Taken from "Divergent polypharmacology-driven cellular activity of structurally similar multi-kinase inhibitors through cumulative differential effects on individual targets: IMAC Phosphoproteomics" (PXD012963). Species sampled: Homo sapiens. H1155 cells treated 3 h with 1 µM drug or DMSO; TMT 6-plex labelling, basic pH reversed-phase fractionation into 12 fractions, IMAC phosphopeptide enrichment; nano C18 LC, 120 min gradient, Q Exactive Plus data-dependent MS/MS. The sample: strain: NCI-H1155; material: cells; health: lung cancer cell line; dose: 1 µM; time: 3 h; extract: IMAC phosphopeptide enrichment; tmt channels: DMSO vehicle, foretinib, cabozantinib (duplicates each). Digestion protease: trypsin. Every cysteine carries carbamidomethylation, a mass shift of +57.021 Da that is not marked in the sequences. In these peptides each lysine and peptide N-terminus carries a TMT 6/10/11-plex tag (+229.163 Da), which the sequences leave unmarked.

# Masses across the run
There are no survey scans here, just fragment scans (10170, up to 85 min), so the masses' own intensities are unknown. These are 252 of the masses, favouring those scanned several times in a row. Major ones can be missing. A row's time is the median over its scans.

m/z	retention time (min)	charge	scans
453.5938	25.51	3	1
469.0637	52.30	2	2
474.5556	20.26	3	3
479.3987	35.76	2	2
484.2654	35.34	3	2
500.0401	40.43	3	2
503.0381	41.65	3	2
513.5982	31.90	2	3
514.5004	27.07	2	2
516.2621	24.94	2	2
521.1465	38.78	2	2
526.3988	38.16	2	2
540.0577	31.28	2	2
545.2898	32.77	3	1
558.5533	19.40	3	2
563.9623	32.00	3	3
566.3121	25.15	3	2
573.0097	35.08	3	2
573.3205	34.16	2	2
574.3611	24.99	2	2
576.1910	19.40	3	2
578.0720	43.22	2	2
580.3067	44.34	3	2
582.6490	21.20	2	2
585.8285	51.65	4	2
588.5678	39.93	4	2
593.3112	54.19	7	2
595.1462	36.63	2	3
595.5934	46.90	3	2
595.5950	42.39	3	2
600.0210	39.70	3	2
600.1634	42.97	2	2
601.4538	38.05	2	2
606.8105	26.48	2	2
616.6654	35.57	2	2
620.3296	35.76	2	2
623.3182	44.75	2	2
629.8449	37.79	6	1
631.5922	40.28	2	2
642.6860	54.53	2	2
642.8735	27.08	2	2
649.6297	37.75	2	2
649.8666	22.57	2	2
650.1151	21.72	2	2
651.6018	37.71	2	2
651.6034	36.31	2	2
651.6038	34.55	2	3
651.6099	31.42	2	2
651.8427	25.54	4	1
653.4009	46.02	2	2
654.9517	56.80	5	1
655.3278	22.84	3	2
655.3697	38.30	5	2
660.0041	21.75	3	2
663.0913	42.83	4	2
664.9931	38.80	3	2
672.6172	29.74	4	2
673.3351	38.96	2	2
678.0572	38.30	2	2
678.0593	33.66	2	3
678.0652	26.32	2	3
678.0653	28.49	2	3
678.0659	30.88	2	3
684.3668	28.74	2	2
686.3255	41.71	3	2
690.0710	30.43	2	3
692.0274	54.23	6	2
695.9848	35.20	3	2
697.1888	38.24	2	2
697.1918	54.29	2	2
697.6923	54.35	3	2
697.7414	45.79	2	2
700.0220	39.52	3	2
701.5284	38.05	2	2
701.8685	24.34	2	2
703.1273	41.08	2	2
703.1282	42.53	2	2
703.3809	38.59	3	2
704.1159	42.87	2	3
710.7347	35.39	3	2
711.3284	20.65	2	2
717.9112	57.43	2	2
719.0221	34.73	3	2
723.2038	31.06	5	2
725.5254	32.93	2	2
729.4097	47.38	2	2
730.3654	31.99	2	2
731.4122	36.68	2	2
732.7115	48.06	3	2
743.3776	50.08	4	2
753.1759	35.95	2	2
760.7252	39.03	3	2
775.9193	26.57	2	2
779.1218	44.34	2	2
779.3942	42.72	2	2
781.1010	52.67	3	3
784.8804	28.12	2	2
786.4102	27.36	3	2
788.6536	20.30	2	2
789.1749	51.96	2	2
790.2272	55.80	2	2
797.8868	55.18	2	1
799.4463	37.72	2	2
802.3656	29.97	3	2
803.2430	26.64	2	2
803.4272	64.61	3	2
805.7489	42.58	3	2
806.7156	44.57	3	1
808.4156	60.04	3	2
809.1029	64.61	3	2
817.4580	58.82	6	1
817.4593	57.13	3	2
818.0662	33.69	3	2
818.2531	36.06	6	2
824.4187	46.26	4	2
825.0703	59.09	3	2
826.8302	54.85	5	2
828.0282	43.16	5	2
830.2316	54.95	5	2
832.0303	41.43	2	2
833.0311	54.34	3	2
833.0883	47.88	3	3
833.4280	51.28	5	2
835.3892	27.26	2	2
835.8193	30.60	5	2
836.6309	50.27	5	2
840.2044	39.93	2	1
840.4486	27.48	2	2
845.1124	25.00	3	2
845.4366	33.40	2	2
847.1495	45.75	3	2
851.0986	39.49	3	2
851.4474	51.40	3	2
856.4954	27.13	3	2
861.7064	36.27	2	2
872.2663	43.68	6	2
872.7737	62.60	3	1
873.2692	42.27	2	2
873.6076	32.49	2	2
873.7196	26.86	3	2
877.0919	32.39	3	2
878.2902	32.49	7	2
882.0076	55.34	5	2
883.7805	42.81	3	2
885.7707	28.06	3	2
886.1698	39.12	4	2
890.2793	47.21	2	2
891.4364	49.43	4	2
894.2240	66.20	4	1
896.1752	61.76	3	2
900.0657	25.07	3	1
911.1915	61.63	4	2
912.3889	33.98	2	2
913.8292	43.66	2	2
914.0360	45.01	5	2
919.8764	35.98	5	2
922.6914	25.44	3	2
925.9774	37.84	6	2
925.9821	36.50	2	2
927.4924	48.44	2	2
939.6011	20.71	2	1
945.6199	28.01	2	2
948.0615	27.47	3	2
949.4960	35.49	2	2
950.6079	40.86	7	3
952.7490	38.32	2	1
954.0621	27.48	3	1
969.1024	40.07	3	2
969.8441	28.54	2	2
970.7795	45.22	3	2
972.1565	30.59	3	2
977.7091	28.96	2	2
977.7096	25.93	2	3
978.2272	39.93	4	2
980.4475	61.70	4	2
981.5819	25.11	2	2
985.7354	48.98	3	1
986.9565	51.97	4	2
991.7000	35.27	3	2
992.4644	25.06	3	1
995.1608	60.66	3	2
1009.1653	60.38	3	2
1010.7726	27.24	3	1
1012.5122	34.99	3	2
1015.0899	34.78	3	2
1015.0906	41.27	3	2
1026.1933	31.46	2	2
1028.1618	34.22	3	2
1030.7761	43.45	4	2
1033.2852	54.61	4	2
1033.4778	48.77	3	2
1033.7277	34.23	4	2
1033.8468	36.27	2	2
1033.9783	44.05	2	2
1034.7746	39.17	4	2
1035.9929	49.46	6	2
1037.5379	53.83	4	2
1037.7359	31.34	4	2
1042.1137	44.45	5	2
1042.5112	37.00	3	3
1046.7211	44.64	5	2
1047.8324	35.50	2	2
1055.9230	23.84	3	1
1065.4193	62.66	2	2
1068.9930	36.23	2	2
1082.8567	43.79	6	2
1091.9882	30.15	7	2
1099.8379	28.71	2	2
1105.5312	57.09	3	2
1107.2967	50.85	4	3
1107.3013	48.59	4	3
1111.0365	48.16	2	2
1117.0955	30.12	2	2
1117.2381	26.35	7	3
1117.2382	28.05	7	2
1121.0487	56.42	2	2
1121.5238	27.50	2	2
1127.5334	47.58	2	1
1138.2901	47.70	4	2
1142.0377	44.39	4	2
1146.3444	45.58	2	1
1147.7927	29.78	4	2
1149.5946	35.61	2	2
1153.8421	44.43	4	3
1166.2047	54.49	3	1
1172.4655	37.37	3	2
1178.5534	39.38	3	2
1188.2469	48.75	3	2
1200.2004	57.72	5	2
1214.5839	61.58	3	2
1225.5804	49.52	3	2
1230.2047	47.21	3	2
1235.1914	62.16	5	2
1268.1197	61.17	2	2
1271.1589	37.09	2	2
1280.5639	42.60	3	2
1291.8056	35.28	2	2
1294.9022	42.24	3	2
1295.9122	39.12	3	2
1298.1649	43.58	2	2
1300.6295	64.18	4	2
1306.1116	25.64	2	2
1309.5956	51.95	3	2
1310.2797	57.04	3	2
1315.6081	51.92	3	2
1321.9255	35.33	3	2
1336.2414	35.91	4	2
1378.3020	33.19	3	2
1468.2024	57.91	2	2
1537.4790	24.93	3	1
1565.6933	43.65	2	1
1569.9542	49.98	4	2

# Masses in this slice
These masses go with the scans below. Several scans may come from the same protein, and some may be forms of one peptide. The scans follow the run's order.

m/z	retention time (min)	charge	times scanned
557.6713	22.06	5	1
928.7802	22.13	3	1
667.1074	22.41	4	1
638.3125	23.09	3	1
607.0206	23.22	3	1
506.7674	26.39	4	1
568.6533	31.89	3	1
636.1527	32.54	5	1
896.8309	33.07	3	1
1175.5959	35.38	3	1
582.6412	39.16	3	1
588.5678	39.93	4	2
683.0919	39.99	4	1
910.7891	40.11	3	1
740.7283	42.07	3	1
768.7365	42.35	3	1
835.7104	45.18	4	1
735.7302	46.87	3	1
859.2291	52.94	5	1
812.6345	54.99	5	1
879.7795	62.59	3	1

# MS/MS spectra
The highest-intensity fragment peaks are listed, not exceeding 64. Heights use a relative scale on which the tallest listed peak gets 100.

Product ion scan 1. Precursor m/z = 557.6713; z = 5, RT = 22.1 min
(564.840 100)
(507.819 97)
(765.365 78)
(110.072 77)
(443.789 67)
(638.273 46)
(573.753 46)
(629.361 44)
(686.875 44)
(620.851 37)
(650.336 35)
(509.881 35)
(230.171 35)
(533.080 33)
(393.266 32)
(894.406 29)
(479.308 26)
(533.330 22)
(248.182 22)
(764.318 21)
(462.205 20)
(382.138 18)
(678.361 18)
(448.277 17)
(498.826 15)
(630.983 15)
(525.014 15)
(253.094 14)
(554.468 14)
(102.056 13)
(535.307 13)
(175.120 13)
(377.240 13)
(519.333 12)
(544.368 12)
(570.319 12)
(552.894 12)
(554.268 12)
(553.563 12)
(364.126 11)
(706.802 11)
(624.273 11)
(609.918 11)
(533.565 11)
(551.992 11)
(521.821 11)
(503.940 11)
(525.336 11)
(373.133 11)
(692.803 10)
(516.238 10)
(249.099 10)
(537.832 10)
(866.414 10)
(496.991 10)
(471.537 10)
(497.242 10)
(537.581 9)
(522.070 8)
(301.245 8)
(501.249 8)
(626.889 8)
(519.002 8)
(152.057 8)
Fragment matches:
- y1, 175.120
- y5 2+, 393.266
- y6 2+, 443.789
- y7 2+, 479.308
- y8 2+, 507.819
- y9 2+, 564.840
- y10 2+, 629.361
- y11 2+, 686.875
- y12 3+, 503.940
- y15 3+, 630.983
- b1, 377.240
- b2, 448.277
- b3, 535.307
- b4, 650.336
- b5, 765.365
- b6, 894.406
- b7 2+, 516.238
- b8 2+, 573.753
- b9 2+, 638.273
- b10 2+, 706.802
- b10 3+, 471.537
- b11 2+, 764.318
- b11 3+, 509.881
- b12 3+, 552.894
- b14 3+, 609.918
- y10-NH3 2+, 620.851
- y11-NH3 2+, 678.361
- a6, 866.414
- parent-NH3 5+, 554.268
- int. HD, 253.094
- int. DEH-H2O, 364.126
- int. DEH, 382.138
- imm E, 102.056
- imm H, 110.072
- whole tag, 230.171
- parent-NH3 5+ isotope, 554.468
Proposed sequence: FASDDEHDEHDENGATGPVKR (almost certain, 99%)
Source protein: Lupus La protein (SSB, P05455)

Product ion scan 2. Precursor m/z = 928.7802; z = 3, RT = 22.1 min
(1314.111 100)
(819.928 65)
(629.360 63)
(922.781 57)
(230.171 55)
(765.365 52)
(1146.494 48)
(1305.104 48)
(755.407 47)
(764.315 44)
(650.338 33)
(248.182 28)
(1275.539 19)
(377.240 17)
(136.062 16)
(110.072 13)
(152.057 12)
The same neutral mass as scan 1, at another charge and at about the same time. Shared peaks include scan 1's b1, b4, b5, b11 2+ and y10 2+.
Fragment matches:
- y10 2+, 629.360
- y12 2+, 755.407
- y13 2+, 819.928
- b1, 377.240
- b4, 650.338
- b5, 765.365
- b8, 1146.494
- b9, 1275.539
- b11 2+, 764.315
- parent-H2O 3+, 922.781
- imm H, 110.072
- whole tag, 230.171
Proposed sequence: FASDDEHDEHDENGATGPVKR (highly likely, 90%)
Source protein: Lupus La protein (SSB, P05455)

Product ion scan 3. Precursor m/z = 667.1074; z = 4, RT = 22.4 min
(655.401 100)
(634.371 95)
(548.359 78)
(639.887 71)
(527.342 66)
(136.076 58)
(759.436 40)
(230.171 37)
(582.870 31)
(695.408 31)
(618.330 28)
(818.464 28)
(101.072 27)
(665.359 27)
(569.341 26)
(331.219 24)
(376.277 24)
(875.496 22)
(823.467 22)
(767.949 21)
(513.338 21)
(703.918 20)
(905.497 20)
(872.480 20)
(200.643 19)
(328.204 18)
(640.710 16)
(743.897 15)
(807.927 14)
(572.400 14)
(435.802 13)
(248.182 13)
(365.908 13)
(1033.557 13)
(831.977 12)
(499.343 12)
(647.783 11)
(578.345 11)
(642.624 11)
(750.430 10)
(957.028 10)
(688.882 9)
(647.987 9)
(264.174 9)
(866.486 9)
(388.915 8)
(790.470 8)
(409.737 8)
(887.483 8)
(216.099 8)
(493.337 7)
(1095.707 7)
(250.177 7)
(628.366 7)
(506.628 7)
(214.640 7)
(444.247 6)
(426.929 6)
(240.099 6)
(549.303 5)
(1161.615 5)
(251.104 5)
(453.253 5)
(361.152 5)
Fragment matches:
- y1, 376.277
- y2, 513.338
- y3 2+, 435.802
- y5, 1095.707
- y5 2+, 548.359
- y5 3+, 365.908
- y7 2+, 688.882
- b1, 331.219
- b3, 527.342
- b4, 655.401
- b5, 818.464
- b6, 905.497
- b7, 1033.557
- b8, 1161.615
- y6-H3PO4 2+, 582.870
- y7-H3PO4 2+, 639.887
- y8-H3PO4 2+, 703.918
- y8-H2O 2+, 743.897
- y9-H3PO4 2+, 767.949
- y9-H2O 2+, 807.927
- y10-H3PO4 2+, 831.977
- y11-H3PO4 2+, 875.496
- y12-H3PO4 2+, 957.028
- b6-H2O, 887.483
- a3, 499.343
- a5, 790.470
- int. SQ, 216.099
- int. YS, 251.104
- imm Q, 101.072
- imm Y, 136.076
- whole tag, 230.171
Proposed sequence: TPVQYSQQQNS[Phospho]PQKHK (almost certain, 99%)
Source protein: Proliferation marker protein Ki-67 (MKI67, P46013)

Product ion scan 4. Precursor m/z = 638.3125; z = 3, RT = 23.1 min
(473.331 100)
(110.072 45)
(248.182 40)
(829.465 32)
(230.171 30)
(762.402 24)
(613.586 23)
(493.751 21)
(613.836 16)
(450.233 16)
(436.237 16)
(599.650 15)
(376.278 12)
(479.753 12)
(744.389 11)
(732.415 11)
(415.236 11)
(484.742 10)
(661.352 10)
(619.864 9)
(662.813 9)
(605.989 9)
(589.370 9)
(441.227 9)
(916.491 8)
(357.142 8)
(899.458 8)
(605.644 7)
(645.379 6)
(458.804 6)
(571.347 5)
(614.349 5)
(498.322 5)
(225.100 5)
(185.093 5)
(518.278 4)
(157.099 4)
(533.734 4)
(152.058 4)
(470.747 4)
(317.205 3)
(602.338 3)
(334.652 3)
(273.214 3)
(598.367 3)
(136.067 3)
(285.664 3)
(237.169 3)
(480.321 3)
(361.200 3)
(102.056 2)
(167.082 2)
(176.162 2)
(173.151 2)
Fragment matches:
- y1, 376.278
- y2, 473.331
- y2 2+, 237.169
- y4, 645.379
- y5, 732.415
- y6, 829.465
- y6 2+, 415.236
- y7, 916.491
- b1, 317.205
- y8-H2O 2+, 518.278
- b4-H3PO4, 661.352
- b5-H3PO4, 762.402
- b6-H3PO4, 899.458
- b6-H3PO4 2+, 450.233
- b7-H3PO4 2+, 493.751
- b7-H2O 2+, 533.734
- int. SP-CO, 157.099
- int. SP-H2O, 167.082
- int. SP, 185.093
- int. HS, 225.100
- int. PSGD, 357.142
- imm H, 110.072
- whole tag, 230.171
Proposed sequence: SQS[Phospho]FTHSPSGDPK (about even, 60%); alternatively SQSFT[Phospho]HSPSGDPK (less likely, 20%); alternatively S[Phospho]QSFTHSPSGDPK (less likely, 10%); alternatively SQSFTHS[Phospho]PSGDPK (less likely, 10%)
Source protein: Centrosomal protein of 170 kDa protein B (CEP170B, Q9Y4F5)

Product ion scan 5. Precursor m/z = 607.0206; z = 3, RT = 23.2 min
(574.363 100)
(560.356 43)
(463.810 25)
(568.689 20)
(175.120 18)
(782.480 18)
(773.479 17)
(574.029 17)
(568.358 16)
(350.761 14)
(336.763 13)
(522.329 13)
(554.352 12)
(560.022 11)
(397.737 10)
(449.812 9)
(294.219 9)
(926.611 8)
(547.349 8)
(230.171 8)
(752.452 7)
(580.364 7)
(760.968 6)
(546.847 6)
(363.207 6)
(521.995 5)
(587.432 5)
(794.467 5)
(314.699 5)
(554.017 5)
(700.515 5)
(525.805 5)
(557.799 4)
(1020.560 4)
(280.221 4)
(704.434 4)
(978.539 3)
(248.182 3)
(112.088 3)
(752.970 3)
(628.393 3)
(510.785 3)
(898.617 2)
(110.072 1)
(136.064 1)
Fragment matches:
- y1, 175.120
- y5, 628.393
- y5 2+, 314.699
- b1, 587.432
- b1 2+, 294.219
- b2, 700.515
- b2 2+, 350.761
- b4, 926.611
- b4 2+, 463.810
- y7-H3PO4, 794.467
- y7-H3PO4 2+, 397.737
- y9-H3PO4, 1020.560
- y9-H3PO4 2+, 510.785
- b6-H3PO4 2+, 546.847
- b10-H3PO4 2+, 773.479
- a4, 898.617
- parent-H3PO4 3+, 574.029
- imm R-NH3, 112.088
- whole tag, 230.171
- b6-H3PO4 2+ isotope, 547.349
- parent-H3PO4 3+ isotope, 574.363
Proposed sequence: KIPEPS[Phospho]PVTRR at M+1 (more likely than not, 65%); alternatively anything else (less likely, 35%)
Source protein: Kinesin-like protein KIF21A (KIF21A, Q7Z4S6), if the peptide is right

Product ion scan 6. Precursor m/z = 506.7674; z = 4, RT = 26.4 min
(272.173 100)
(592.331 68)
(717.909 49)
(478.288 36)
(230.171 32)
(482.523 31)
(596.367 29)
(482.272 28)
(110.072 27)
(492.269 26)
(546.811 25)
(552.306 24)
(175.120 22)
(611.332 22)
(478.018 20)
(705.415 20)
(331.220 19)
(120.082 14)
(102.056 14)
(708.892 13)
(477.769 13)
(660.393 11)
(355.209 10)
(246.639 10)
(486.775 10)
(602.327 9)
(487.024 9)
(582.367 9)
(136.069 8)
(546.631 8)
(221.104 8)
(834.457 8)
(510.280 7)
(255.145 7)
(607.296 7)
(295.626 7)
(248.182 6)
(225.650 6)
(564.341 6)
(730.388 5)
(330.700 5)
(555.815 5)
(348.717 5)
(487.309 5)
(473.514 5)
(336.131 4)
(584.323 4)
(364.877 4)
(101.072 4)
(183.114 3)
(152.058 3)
Fragment matches:
- y1, 175.120
- y2, 272.173
- y4 2+, 295.626
- b1, 331.220
- b2, 478.288
- b3, 592.331
- b4, 705.415
- b5, 834.457
- b6 2+, 596.367
- b7 2+, 660.393
- b8 2+, 717.909
- y2-NH3, 255.145
- y3-H3PO4, 355.209
- y4-H3PO4, 492.269
- y4-H3PO4 2+, 246.639
- y5-H3PO4, 607.296
- y7-H3PO4 2+, 546.811
- y8-H3PO4 2+, 611.332
- b8-H2O 2+, 708.892
- a3, 564.341
- parent-H3PO4 4+, 482.272
- int. EK, 487.309
- imm Q, 101.072
- imm E, 102.056
- imm H, 110.072
- imm F, 120.082
- whole tag, 230.171
- parent-H3PO4 4+ isotope, 482.523
Proposed sequence: TFNLEKQN[Deamidated]HT[Phospho]PR (highly likely, 90%)
Source protein: Non-POU domain-containing octamer-binding protein (NONO, Q15233)

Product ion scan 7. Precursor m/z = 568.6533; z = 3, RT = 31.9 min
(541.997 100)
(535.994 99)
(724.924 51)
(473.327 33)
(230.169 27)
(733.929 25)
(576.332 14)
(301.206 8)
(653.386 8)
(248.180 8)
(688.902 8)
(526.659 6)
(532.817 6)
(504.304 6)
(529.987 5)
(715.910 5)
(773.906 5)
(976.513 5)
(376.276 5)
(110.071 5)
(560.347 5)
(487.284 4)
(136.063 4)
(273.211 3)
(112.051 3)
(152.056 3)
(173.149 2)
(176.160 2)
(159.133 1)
Fragment matches:
- y1, 376.276
- y2, 473.327
- b1, 301.206
- b2, 487.284
- b4 2+, 504.304
- b5 2+, 532.817
- y6-H3PO4 2+, 560.347
- y7-H3PO4 2+, 653.386
- a1, 273.211
- parent-H3PO4 3+, 535.994
- whole tag, 230.169
Proposed sequence: AWYKGS[Phospho]PK (almost certain, 99%)
Source protein: Rho GTPase-activating protein 11A (ARHGAP11A, Q6P4F7)

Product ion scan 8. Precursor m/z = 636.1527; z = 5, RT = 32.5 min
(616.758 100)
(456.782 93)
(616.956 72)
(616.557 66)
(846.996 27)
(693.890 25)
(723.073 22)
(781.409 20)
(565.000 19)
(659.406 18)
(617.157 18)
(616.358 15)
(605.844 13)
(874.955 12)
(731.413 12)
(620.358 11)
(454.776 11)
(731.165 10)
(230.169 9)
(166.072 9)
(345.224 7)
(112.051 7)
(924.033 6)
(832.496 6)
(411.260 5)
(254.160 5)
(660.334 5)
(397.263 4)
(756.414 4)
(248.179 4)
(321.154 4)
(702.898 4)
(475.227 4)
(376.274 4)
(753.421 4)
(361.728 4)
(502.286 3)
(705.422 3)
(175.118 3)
Fragment matches:
- y1, 376.274
- y3, 659.406
- y5 2+, 456.782
- b5 2+, 361.728
- b6 2+, 411.260
- b7 2+, 454.776
- b12 2+, 846.996
- b12 3+, 565.000
- b14 2+, 924.033
- b14 3+, 616.358
- y11-H3PO4 2+, 693.890
- b5-NH3, 705.422
- parent-H3PO4 5+, 616.557
- int. PR, 254.160
- whole tag, 230.169
- parent-H3PO4 5+ isotope, 616.758
- parent-H3PO4 5+ 2nd isotope, 616.956
- parent-H3PO4 5+ 3rd isotope, 617.157
Proposed sequence: RPAPAVSPGSWKPGPPGS[Phospho]PRPWK (highly likely, 90%)
Source protein: Chromosome alignment-maintaining phosphoprotein 1 (CHAMP1, Q96JM3)

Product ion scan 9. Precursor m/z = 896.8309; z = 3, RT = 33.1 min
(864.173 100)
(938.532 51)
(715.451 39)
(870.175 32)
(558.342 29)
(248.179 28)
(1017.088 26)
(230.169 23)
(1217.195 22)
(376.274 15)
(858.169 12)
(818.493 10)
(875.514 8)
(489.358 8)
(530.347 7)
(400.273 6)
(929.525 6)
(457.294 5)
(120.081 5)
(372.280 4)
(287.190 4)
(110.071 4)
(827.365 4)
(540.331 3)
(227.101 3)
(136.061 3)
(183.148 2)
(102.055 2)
Fragment matches:
- y1, 376.274
- y2, 489.358
- y4, 715.451
- b1, 287.190
- b2, 400.273
- b3, 457.294
- b4, 558.342
- b12 2+, 818.493
- b13 2+, 875.514
- y15-H3PO4 2+, 1017.088
- b4-H2O, 540.331
- b15-H3PO4 2+, 938.532
- a2, 372.280
- a4, 530.347
- parent-H3PO4 3+, 864.173
- int. PE, 227.101
- imm E, 102.055
- whole tag, 230.169
Proposed sequence: GIGTPPNTTPIKNGS[Phospho]PEIK (almost certain, 99%)
Source protein: Histone-lysine N-methyltransferase NSD2 (NSD2, O96028)

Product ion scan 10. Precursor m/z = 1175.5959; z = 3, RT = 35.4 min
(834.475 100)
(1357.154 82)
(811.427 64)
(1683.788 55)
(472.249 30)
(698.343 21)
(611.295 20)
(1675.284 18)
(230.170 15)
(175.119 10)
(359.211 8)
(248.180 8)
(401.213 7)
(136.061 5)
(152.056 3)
Fragment matches:
- y1, 175.119
- y3, 401.213
- y4, 472.249
- y6, 698.343
- y7, 811.427
- b1, 359.211
- b3, 611.295
- whole tag, 230.170
Proposed sequence: EHDVKKEDGTFYEFGEDIPEAPER (highly likely, 90%)
Source protein: Asparagine--tRNA ligase, cytoplasmic (NARS1, O43776)

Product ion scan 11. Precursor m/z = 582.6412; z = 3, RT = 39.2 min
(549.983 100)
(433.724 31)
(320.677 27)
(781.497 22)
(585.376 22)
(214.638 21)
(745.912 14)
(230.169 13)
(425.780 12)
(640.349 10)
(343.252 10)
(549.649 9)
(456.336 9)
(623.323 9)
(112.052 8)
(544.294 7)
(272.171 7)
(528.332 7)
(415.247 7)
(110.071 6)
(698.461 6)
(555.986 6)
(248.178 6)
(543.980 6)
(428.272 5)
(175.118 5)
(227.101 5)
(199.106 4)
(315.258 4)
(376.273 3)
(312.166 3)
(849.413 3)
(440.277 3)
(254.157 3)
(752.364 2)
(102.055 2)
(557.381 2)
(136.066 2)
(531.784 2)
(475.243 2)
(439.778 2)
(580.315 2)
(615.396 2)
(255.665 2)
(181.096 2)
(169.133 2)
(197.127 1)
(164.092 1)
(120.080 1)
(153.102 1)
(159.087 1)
Fragment matches:
- y1, 175.118
- y2, 272.171
- y3, 428.272
- y3 2+, 214.638
- y5, 640.349
- y5 2+, 320.677
- y7 2+, 433.724
- b1, 343.252
- b2, 456.336
- b3, 585.376
- b4, 698.461
- y2-H2O, 254.157
- y5-NH3, 623.323
- y5-NH3 2+, 312.166
- y6-NH3, 752.364
- y7-NH3, 849.413
- y8-H3PO4 2+, 475.243
- y9-H3PO4 2+, 531.784
- b5-H3PO4, 781.497
- a1, 315.258
- a3, 557.381
- parent-H3PO4 3+, 549.649
- int. PE-CO, 199.106
- int. PE, 227.101
- imm E, 102.055
- whole tag, 230.169
- parent-H3PO4 3+ isotope, 549.983
Proposed sequence: ILELT[Phospho]PEPDRPR at M+1 (highly likely, 90%)
Source protein: Cyclin-dependent kinase 13 (CDK13, Q14004)

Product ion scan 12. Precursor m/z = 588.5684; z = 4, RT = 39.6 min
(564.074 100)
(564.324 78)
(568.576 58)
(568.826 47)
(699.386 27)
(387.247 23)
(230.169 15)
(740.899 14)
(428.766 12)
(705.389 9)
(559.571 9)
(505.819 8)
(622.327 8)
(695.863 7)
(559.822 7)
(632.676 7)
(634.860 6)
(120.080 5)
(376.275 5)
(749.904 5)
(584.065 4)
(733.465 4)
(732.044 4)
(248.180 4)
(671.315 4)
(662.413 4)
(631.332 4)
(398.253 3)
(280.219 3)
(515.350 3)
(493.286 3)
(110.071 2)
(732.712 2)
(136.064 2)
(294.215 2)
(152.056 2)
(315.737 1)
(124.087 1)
Fragment matches:
- y1, 376.275
- y6 2+, 505.819
- y8 2+, 634.860
- y9 2+, 699.386
- b1 2+, 294.215
- b3 2+, 387.247
- b7 2+, 671.315
- y2-NH3, 515.350
- y3-NH3, 662.413
- y10-H3PO4 2+, 740.899
- b4-H3PO4 2+, 428.766
- b5-H3PO4 2+, 493.286
- b7-H3PO4 2+, 622.327
- b8-H3PO4 2+, 695.863
- parent-H3PO4 4+, 564.074
- parent-H2O 4+, 584.065
- imm F, 120.080
- whole tag, 230.169
- parent-H3PO4 4+ isotope, 564.324
Proposed sequence: KADT[Phospho]EEEFLAFRK (almost certain, 99%)
Source protein: Proliferation marker protein Ki-67 (MKI67, P46013)

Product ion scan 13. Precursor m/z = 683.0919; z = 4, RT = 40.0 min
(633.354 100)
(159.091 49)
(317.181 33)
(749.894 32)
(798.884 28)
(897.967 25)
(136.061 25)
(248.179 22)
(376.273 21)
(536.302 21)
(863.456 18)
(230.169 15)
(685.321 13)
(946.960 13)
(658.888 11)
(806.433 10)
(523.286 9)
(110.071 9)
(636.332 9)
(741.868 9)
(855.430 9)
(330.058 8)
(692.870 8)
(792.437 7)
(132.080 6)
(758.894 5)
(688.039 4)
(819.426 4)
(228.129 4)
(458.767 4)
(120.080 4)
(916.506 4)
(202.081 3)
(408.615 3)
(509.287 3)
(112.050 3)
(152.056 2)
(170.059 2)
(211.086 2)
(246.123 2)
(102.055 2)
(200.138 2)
Fragment matches:
- y1, 376.273
- y2, 536.302
- y3, 633.354
- y3 2+, 317.181
- y4, 819.426
- b9 2+, 685.321
- b10 2+, 741.868
- b11 2+, 798.884
- b12 2+, 855.430
- b6-H3PO4 2+, 458.767
- b7-H3PO4 2+, 523.286
- b9-H3PO4 2+, 636.332
- b10-H3PO4 2+, 692.870
- b11-H3PO4 2+, 749.894
- b12-H3PO4 2+, 806.433
- b13-H3PO4 2+, 863.456
- b14-H2O 2+, 946.960
- int. NS, 202.081
- imm E, 102.055
- imm H, 110.071
- imm W, 159.091
- whole tag, 230.169
Proposed sequence: LNHRPS[Phospho]EPELNLNSWPCK (almost certain, 99%)
Source protein: Phosphatase and actin regulator 4 (PHACTR4, Q8IZ21)

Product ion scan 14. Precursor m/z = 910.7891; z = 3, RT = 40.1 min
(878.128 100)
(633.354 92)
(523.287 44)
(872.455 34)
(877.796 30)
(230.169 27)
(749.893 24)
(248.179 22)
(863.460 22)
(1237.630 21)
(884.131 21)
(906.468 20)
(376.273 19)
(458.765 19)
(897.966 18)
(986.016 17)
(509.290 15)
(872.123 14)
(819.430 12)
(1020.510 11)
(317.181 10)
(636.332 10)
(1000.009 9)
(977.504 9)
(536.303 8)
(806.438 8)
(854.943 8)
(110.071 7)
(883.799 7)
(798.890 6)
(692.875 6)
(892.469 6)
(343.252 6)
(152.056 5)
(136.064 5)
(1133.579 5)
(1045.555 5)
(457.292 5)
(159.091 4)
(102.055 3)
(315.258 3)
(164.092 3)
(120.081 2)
Fragment matches:
- y1, 376.273
- y2, 536.303
- y3, 633.354
- y3 2+, 317.181
- y4, 819.430
- y5, 906.468
- y6, 1020.510
- y7, 1133.579
- b1, 343.252
- b2, 457.292
- b11 2+, 798.890
- b6-H3PO4 2+, 458.765
- b7-H3PO4, 1045.555
- b7-H3PO4 2+, 523.287
- b9-H3PO4 2+, 636.332
- b10-H3PO4 2+, 692.875
- b11-H3PO4 2+, 749.893
- b12-H3PO4 2+, 806.438
- b13-H3PO4 2+, 863.460
- b15-H3PO4 2+, 1000.009
- a1, 315.258
- parent-H3PO4 3+, 877.796
- imm E, 102.055
- imm H, 110.071
- imm W, 159.091
- whole tag, 230.169
- parent-H3PO4 3+ isotope, 878.128
Proposed sequence: LNHRPS[Phospho]EPELNLNSWPCK at M+1 (almost certain, 99%)
Source protein: Phosphatase and actin regulator 4 (PHACTR4, Q8IZ21)

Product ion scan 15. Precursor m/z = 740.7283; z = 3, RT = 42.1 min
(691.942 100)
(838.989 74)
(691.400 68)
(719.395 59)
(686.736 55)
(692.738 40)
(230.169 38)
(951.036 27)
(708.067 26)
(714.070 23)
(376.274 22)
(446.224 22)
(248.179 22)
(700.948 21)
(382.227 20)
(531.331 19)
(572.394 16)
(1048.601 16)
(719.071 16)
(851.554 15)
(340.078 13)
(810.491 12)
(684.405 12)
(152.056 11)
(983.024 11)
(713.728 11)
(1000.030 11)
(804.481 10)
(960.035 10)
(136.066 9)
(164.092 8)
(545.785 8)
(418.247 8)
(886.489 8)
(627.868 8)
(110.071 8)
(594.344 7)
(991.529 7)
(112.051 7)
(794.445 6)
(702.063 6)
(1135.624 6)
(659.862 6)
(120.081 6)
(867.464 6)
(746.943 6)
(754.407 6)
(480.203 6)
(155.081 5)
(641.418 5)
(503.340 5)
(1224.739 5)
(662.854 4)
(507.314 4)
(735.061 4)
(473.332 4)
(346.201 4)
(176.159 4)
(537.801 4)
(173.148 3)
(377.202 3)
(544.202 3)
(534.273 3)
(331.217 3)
Fragment matches:
- y1, 376.274
- y2, 507.314
- y3, 594.344
- y4, 691.400
- y4 2+, 346.201
- y5, 804.481
- y7, 1048.601
- y8, 1135.624
- y9 2+, 746.943
- y11 2+, 838.989
- b1, 377.202
- b2, 544.202
- b2-H3PO4, 446.224
- b2-CH4SO, 480.203
- b5-H2O 2+, 534.273
- b6-H3PO4 2+, 537.801
- b8-H3PO4 2+, 659.862
- parent-H3PO4 3+, 708.067
- parent-CH4SO 3+, 719.395
- parent-NH3 3+, 735.061
- imm F, 120.081
- whole tag, 230.169
Proposed sequence: M[Oxidation]S[Phospho]PSKSPFLPSMK (almost certain, 99%)
Source protein: AT-rich interactive domain-containing protein 1B (ARID1B, Q8NFD5)

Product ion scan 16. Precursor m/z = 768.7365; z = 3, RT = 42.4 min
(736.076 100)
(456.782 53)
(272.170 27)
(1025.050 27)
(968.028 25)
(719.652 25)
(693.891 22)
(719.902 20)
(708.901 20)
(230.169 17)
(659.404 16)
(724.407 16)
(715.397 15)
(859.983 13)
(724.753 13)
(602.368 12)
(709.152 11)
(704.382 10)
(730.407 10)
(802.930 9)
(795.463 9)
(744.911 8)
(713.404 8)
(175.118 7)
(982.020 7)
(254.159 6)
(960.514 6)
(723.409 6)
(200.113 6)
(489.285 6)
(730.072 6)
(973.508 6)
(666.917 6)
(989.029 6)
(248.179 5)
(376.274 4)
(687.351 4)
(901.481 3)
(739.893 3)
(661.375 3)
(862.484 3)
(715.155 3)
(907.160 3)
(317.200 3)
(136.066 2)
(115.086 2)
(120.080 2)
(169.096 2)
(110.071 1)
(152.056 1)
Fragment matches:
- y1, 175.118
- y2, 272.170
- b1, 317.200
- b3, 489.285
- b4, 602.368
- b6, 862.484
- b8 2+, 666.917
- b10 2+, 795.463
- b11 2+, 859.983
- y2-H2O, 254.159
- y11-H3PO4 2+, 802.930
- b13-H3PO4 2+, 968.028
- parent-H3PO4 3+, 736.076
- imm F, 120.080
- whole tag, 230.169
Proposed sequence: SATLPYIKQEEFS[Phospho]PR (almost certain, 99%)
Source protein: Nuclear receptor corepressor 1 (NCOR1, O75376)

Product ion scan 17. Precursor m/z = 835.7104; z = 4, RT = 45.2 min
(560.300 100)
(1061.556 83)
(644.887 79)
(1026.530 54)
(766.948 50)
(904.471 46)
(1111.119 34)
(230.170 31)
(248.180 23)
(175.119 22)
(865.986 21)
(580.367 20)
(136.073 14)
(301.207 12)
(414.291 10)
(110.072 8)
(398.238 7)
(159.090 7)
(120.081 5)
Fragment matches:
- y1, 175.119
- y7 2+, 560.300
- y13 2+, 904.471
- y15 2+, 1026.530
- b1, 301.207
- b2, 414.291
- b7 2+, 580.367
- b8 2+, 644.887
- b10 2+, 766.948
- b16 2+, 1111.119
- imm F, 120.081
- imm Y, 136.073
- whole tag, 230.170
Proposed sequence: ALMTVGKEPFPTIYVDSQKENER (highly likely, 90%)
Source protein: Asparagine--tRNA ligase, cytoplasmic (NARS1, O43776)

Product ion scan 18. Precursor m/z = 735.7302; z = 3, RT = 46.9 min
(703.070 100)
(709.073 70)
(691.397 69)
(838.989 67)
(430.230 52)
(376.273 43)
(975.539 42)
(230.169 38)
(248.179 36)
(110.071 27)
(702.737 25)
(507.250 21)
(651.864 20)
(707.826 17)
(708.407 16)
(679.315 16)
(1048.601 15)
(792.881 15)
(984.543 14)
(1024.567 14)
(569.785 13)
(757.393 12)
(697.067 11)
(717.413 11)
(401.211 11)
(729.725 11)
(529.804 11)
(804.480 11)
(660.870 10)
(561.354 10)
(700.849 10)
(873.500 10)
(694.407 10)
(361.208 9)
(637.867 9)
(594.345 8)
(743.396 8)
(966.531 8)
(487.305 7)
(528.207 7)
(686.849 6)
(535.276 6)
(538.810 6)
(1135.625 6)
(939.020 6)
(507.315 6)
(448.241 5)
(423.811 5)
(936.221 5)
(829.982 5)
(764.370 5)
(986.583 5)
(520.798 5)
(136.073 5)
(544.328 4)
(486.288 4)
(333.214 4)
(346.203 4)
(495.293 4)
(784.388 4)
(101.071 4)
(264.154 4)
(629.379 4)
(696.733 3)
Fragment matches:
- y1, 376.273
- y2, 507.315
- y3, 594.345
- y4, 691.397
- y4 2+, 346.203
- y5, 804.480
- y7, 1048.601
- y8, 1135.625
- y11 2+, 838.989
- b1, 361.208
- b2, 528.207
- b5 2+, 535.276
- b8 2+, 700.849
- b9 2+, 757.393
- y11-H2O 2+, 829.982
- y12-H3PO4 2+, 873.500
- b2-H3PO4, 430.230
- b5-H3PO4 2+, 486.288
- b6-H3PO4 2+, 529.804
- b6-H2O 2+, 569.785
- b8-H3PO4 2+, 651.864
- b9-H3PO4 2+, 708.407
- a1, 333.214
- parent-H3PO4 3+, 702.737
- parent-NH3 3+, 729.725
- int. PSKS, 629.379
- whole tag, 230.169
- parent-H3PO4 3+ isotope, 703.070
Proposed sequence: MS[Phospho]PSKSPFLPSMK at M+1 (almost certain, 98%)
Source protein: AT-rich interactive domain-containing protein 1B (ARID1B, Q8NFD5)

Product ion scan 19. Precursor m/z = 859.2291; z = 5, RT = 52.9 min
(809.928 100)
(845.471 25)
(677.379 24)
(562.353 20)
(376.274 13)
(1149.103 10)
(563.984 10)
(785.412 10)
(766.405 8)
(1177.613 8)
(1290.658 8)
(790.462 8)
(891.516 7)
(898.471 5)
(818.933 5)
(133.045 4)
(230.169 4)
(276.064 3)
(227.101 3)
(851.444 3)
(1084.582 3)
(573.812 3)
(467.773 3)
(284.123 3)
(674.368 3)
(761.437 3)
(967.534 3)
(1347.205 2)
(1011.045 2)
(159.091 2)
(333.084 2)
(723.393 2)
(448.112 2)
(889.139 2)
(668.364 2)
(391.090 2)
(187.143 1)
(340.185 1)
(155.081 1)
Fragment matches:
- y1, 376.274
- y2, 562.353
- y3, 677.379
- y4, 790.462
- y5, 891.516
- b4 2+, 467.773
- b6 2+, 573.812
- b9 2+, 845.471
- b9 3+, 563.984
- b11 2+, 967.534
- b12 2+, 1011.045
- b12 3+, 674.368
- b13 2+, 1084.582
- b13 3+, 723.393
- b14 2+, 1149.103
- b14 3+, 766.405
- b15 2+, 1177.613
- b15 3+, 785.412
- b17 2+, 1290.658
- b18 2+, 1347.205
- b18 3+, 898.471
- int. GP, 155.081
- int. EP, 227.101
- int. DC, 276.064
- int. ADP, 284.123
- int. CDG, 333.084
- int. PEI, 340.185
- int. DCD, 391.090
- int. DCDG, 448.112
- imm W, 159.091
- whole tag, 230.169
Proposed sequence: MKSEPDKADPFSFEGPEIVDCDGCTIDWK at M+2 (almost certain, 99%)
Source protein: Nucleosome assembly protein 1-like 4 (NAP1L4, Q99733)

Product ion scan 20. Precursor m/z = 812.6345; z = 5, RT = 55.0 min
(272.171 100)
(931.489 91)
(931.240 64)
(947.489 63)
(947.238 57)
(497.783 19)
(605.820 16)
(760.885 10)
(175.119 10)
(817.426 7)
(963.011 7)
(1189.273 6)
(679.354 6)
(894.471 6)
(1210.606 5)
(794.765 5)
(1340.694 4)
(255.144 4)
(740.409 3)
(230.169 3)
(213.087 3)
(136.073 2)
Fragment matches:
- y1, 175.119
- y2, 272.171
- b4 2+, 497.783
- b6 2+, 605.820
- b7 2+, 679.354
- b8 2+, 760.885
- b9 2+, 817.426
- b11 2+, 931.489
- b12 3+, 740.409
- b13 3+, 794.765
- y2-NH3, 255.144
- int. PD, 213.087
- imm Y, 136.073
- whole tag, 230.169
Proposed sequence: EKYDTDFYILDKYPLAVRPFYTM[Oxidation]PDPR at M+2 (highly likely, 90%)
Source protein: Aspartate--tRNA ligase, cytoplasmic (DARS1, P14868)

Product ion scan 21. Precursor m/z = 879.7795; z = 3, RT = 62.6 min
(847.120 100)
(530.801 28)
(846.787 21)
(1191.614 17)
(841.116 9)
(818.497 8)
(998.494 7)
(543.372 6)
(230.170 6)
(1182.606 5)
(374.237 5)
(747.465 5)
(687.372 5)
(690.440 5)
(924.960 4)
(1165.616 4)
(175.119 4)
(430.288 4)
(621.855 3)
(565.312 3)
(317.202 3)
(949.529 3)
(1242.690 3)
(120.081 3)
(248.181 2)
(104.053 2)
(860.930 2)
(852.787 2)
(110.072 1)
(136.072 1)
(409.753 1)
Fragment matches:
- y1, 175.119
- y5 2+, 374.237
- y8 2+, 530.801
- b1, 317.202
- b2, 430.288
- b3, 543.372
- b4, 690.440
- b5, 747.465
- b6, 818.497
- b7, 949.529
- b9, 1165.616
- y9-H3PO4 2+, 565.312
- y10-H3PO4, 1242.690
- y10-H3PO4 2+, 621.855
- y11-H3PO4 2+, 687.372
- y14-H3PO4 2+, 860.930
- y16-H3PO4 2+, 924.960
- y17-H3PO4 2+, 998.494
- parent-H3PO4 3+, 846.787
- imm M, 104.053
- imm F, 120.081
- whole tag, 230.170
- parent-H3PO4 3+ isotope, 847.120
Proposed sequence: SLLFGAMSEMIS[Phospho]PSEKGSAR at M+1 (highly likely, 95%)
Source protein: Treslin (TICRR, Q7Z2Z1)

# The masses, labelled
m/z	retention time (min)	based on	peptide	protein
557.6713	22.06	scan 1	FASDDEHDEHDENGATGPVKR	SSB
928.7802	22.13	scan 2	FASDDEHDEHDENGATGPVKR	SSB
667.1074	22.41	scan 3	TPVQYSQQQNS[Phospho]PQKHK	MKI67
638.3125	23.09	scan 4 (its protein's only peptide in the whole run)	SQS[Phospho]FTHSPSGDPK (site uncertain)	CEP170B (rests on one peptide)
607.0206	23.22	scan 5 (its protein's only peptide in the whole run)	KIPEPS[Phospho]PVTRR at M+1 (uncertain)	KIF21A, if the peptide is right (rests on one peptide)
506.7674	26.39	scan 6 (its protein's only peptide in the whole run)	TFNLEKQN[Deamidated]HT[Phospho]PR	NONO (rests on one peptide)
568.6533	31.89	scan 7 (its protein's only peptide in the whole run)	AWYKGS[Phospho]PK	ARHGAP11A (rests on one peptide)
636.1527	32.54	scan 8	RPAPAVSPGSWKPGPPGS[Phospho]PRPWK	CHAMP1
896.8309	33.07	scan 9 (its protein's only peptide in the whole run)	GIGTPPNTTPIKNGS[Phospho]PEIK	NSD2 (rests on one peptide)
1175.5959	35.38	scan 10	EHDVKKEDGTFYEFGEDIPEAPER	NARS1
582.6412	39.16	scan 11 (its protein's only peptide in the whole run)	ILELT[Phospho]PEPDRPR at M+1	CDK13 (rests on one peptide)
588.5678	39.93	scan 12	KADT[Phospho]EEEFLAFRK	MKI67
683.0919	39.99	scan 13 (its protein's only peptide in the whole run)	LNHRPS[Phospho]EPELNLNSWPCK	PHACTR4 (rests on one peptide)
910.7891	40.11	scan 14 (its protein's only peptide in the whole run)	LNHRPS[Phospho]EPELNLNSWPCK at M+1	PHACTR4 (rests on one peptide)
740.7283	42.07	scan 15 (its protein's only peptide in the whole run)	M[Oxidation]S[Phospho]PSKSPFLPSMK	ARID1B (rests on one peptide)
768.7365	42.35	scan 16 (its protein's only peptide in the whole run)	SATLPYIKQEEFS[Phospho]PR	NCOR1 (rests on one peptide)
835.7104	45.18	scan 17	ALMTVGKEPFPTIYVDSQKENER	NARS1
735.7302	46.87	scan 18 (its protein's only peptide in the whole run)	MS[Phospho]PSKSPFLPSMK at M+1	ARID1B (rests on one peptide)
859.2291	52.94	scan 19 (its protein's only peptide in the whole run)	MKSEPDKADPFSFEGPEIVDCDGCTIDWK at M+2	NAP1L4 (rests on one peptide)
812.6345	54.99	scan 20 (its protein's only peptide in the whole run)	EKYDTDFYILDKYPLAVRPFYTM[Oxidation]PDPR at M+2	DARS1 (rests on one peptide)
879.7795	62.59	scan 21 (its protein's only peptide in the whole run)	SLLFGAMSEMIS[Phospho]PSEKGSAR at M+1	TICRR (rests on one peptide)

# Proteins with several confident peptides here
- Scans 3 and 12: 2 peptides of Proliferation marker protein Ki-67 (MKI67, P46013). These scans cover residues 347-362 and 1761-1773 of its 3256 residues.
- Scans 10 and 17: 2 peptides of Asparagine--tRNA ligase, cytoplasmic (NARS1, O43776). These scans cover residues 32-54 and 402-425 of its 548 residues.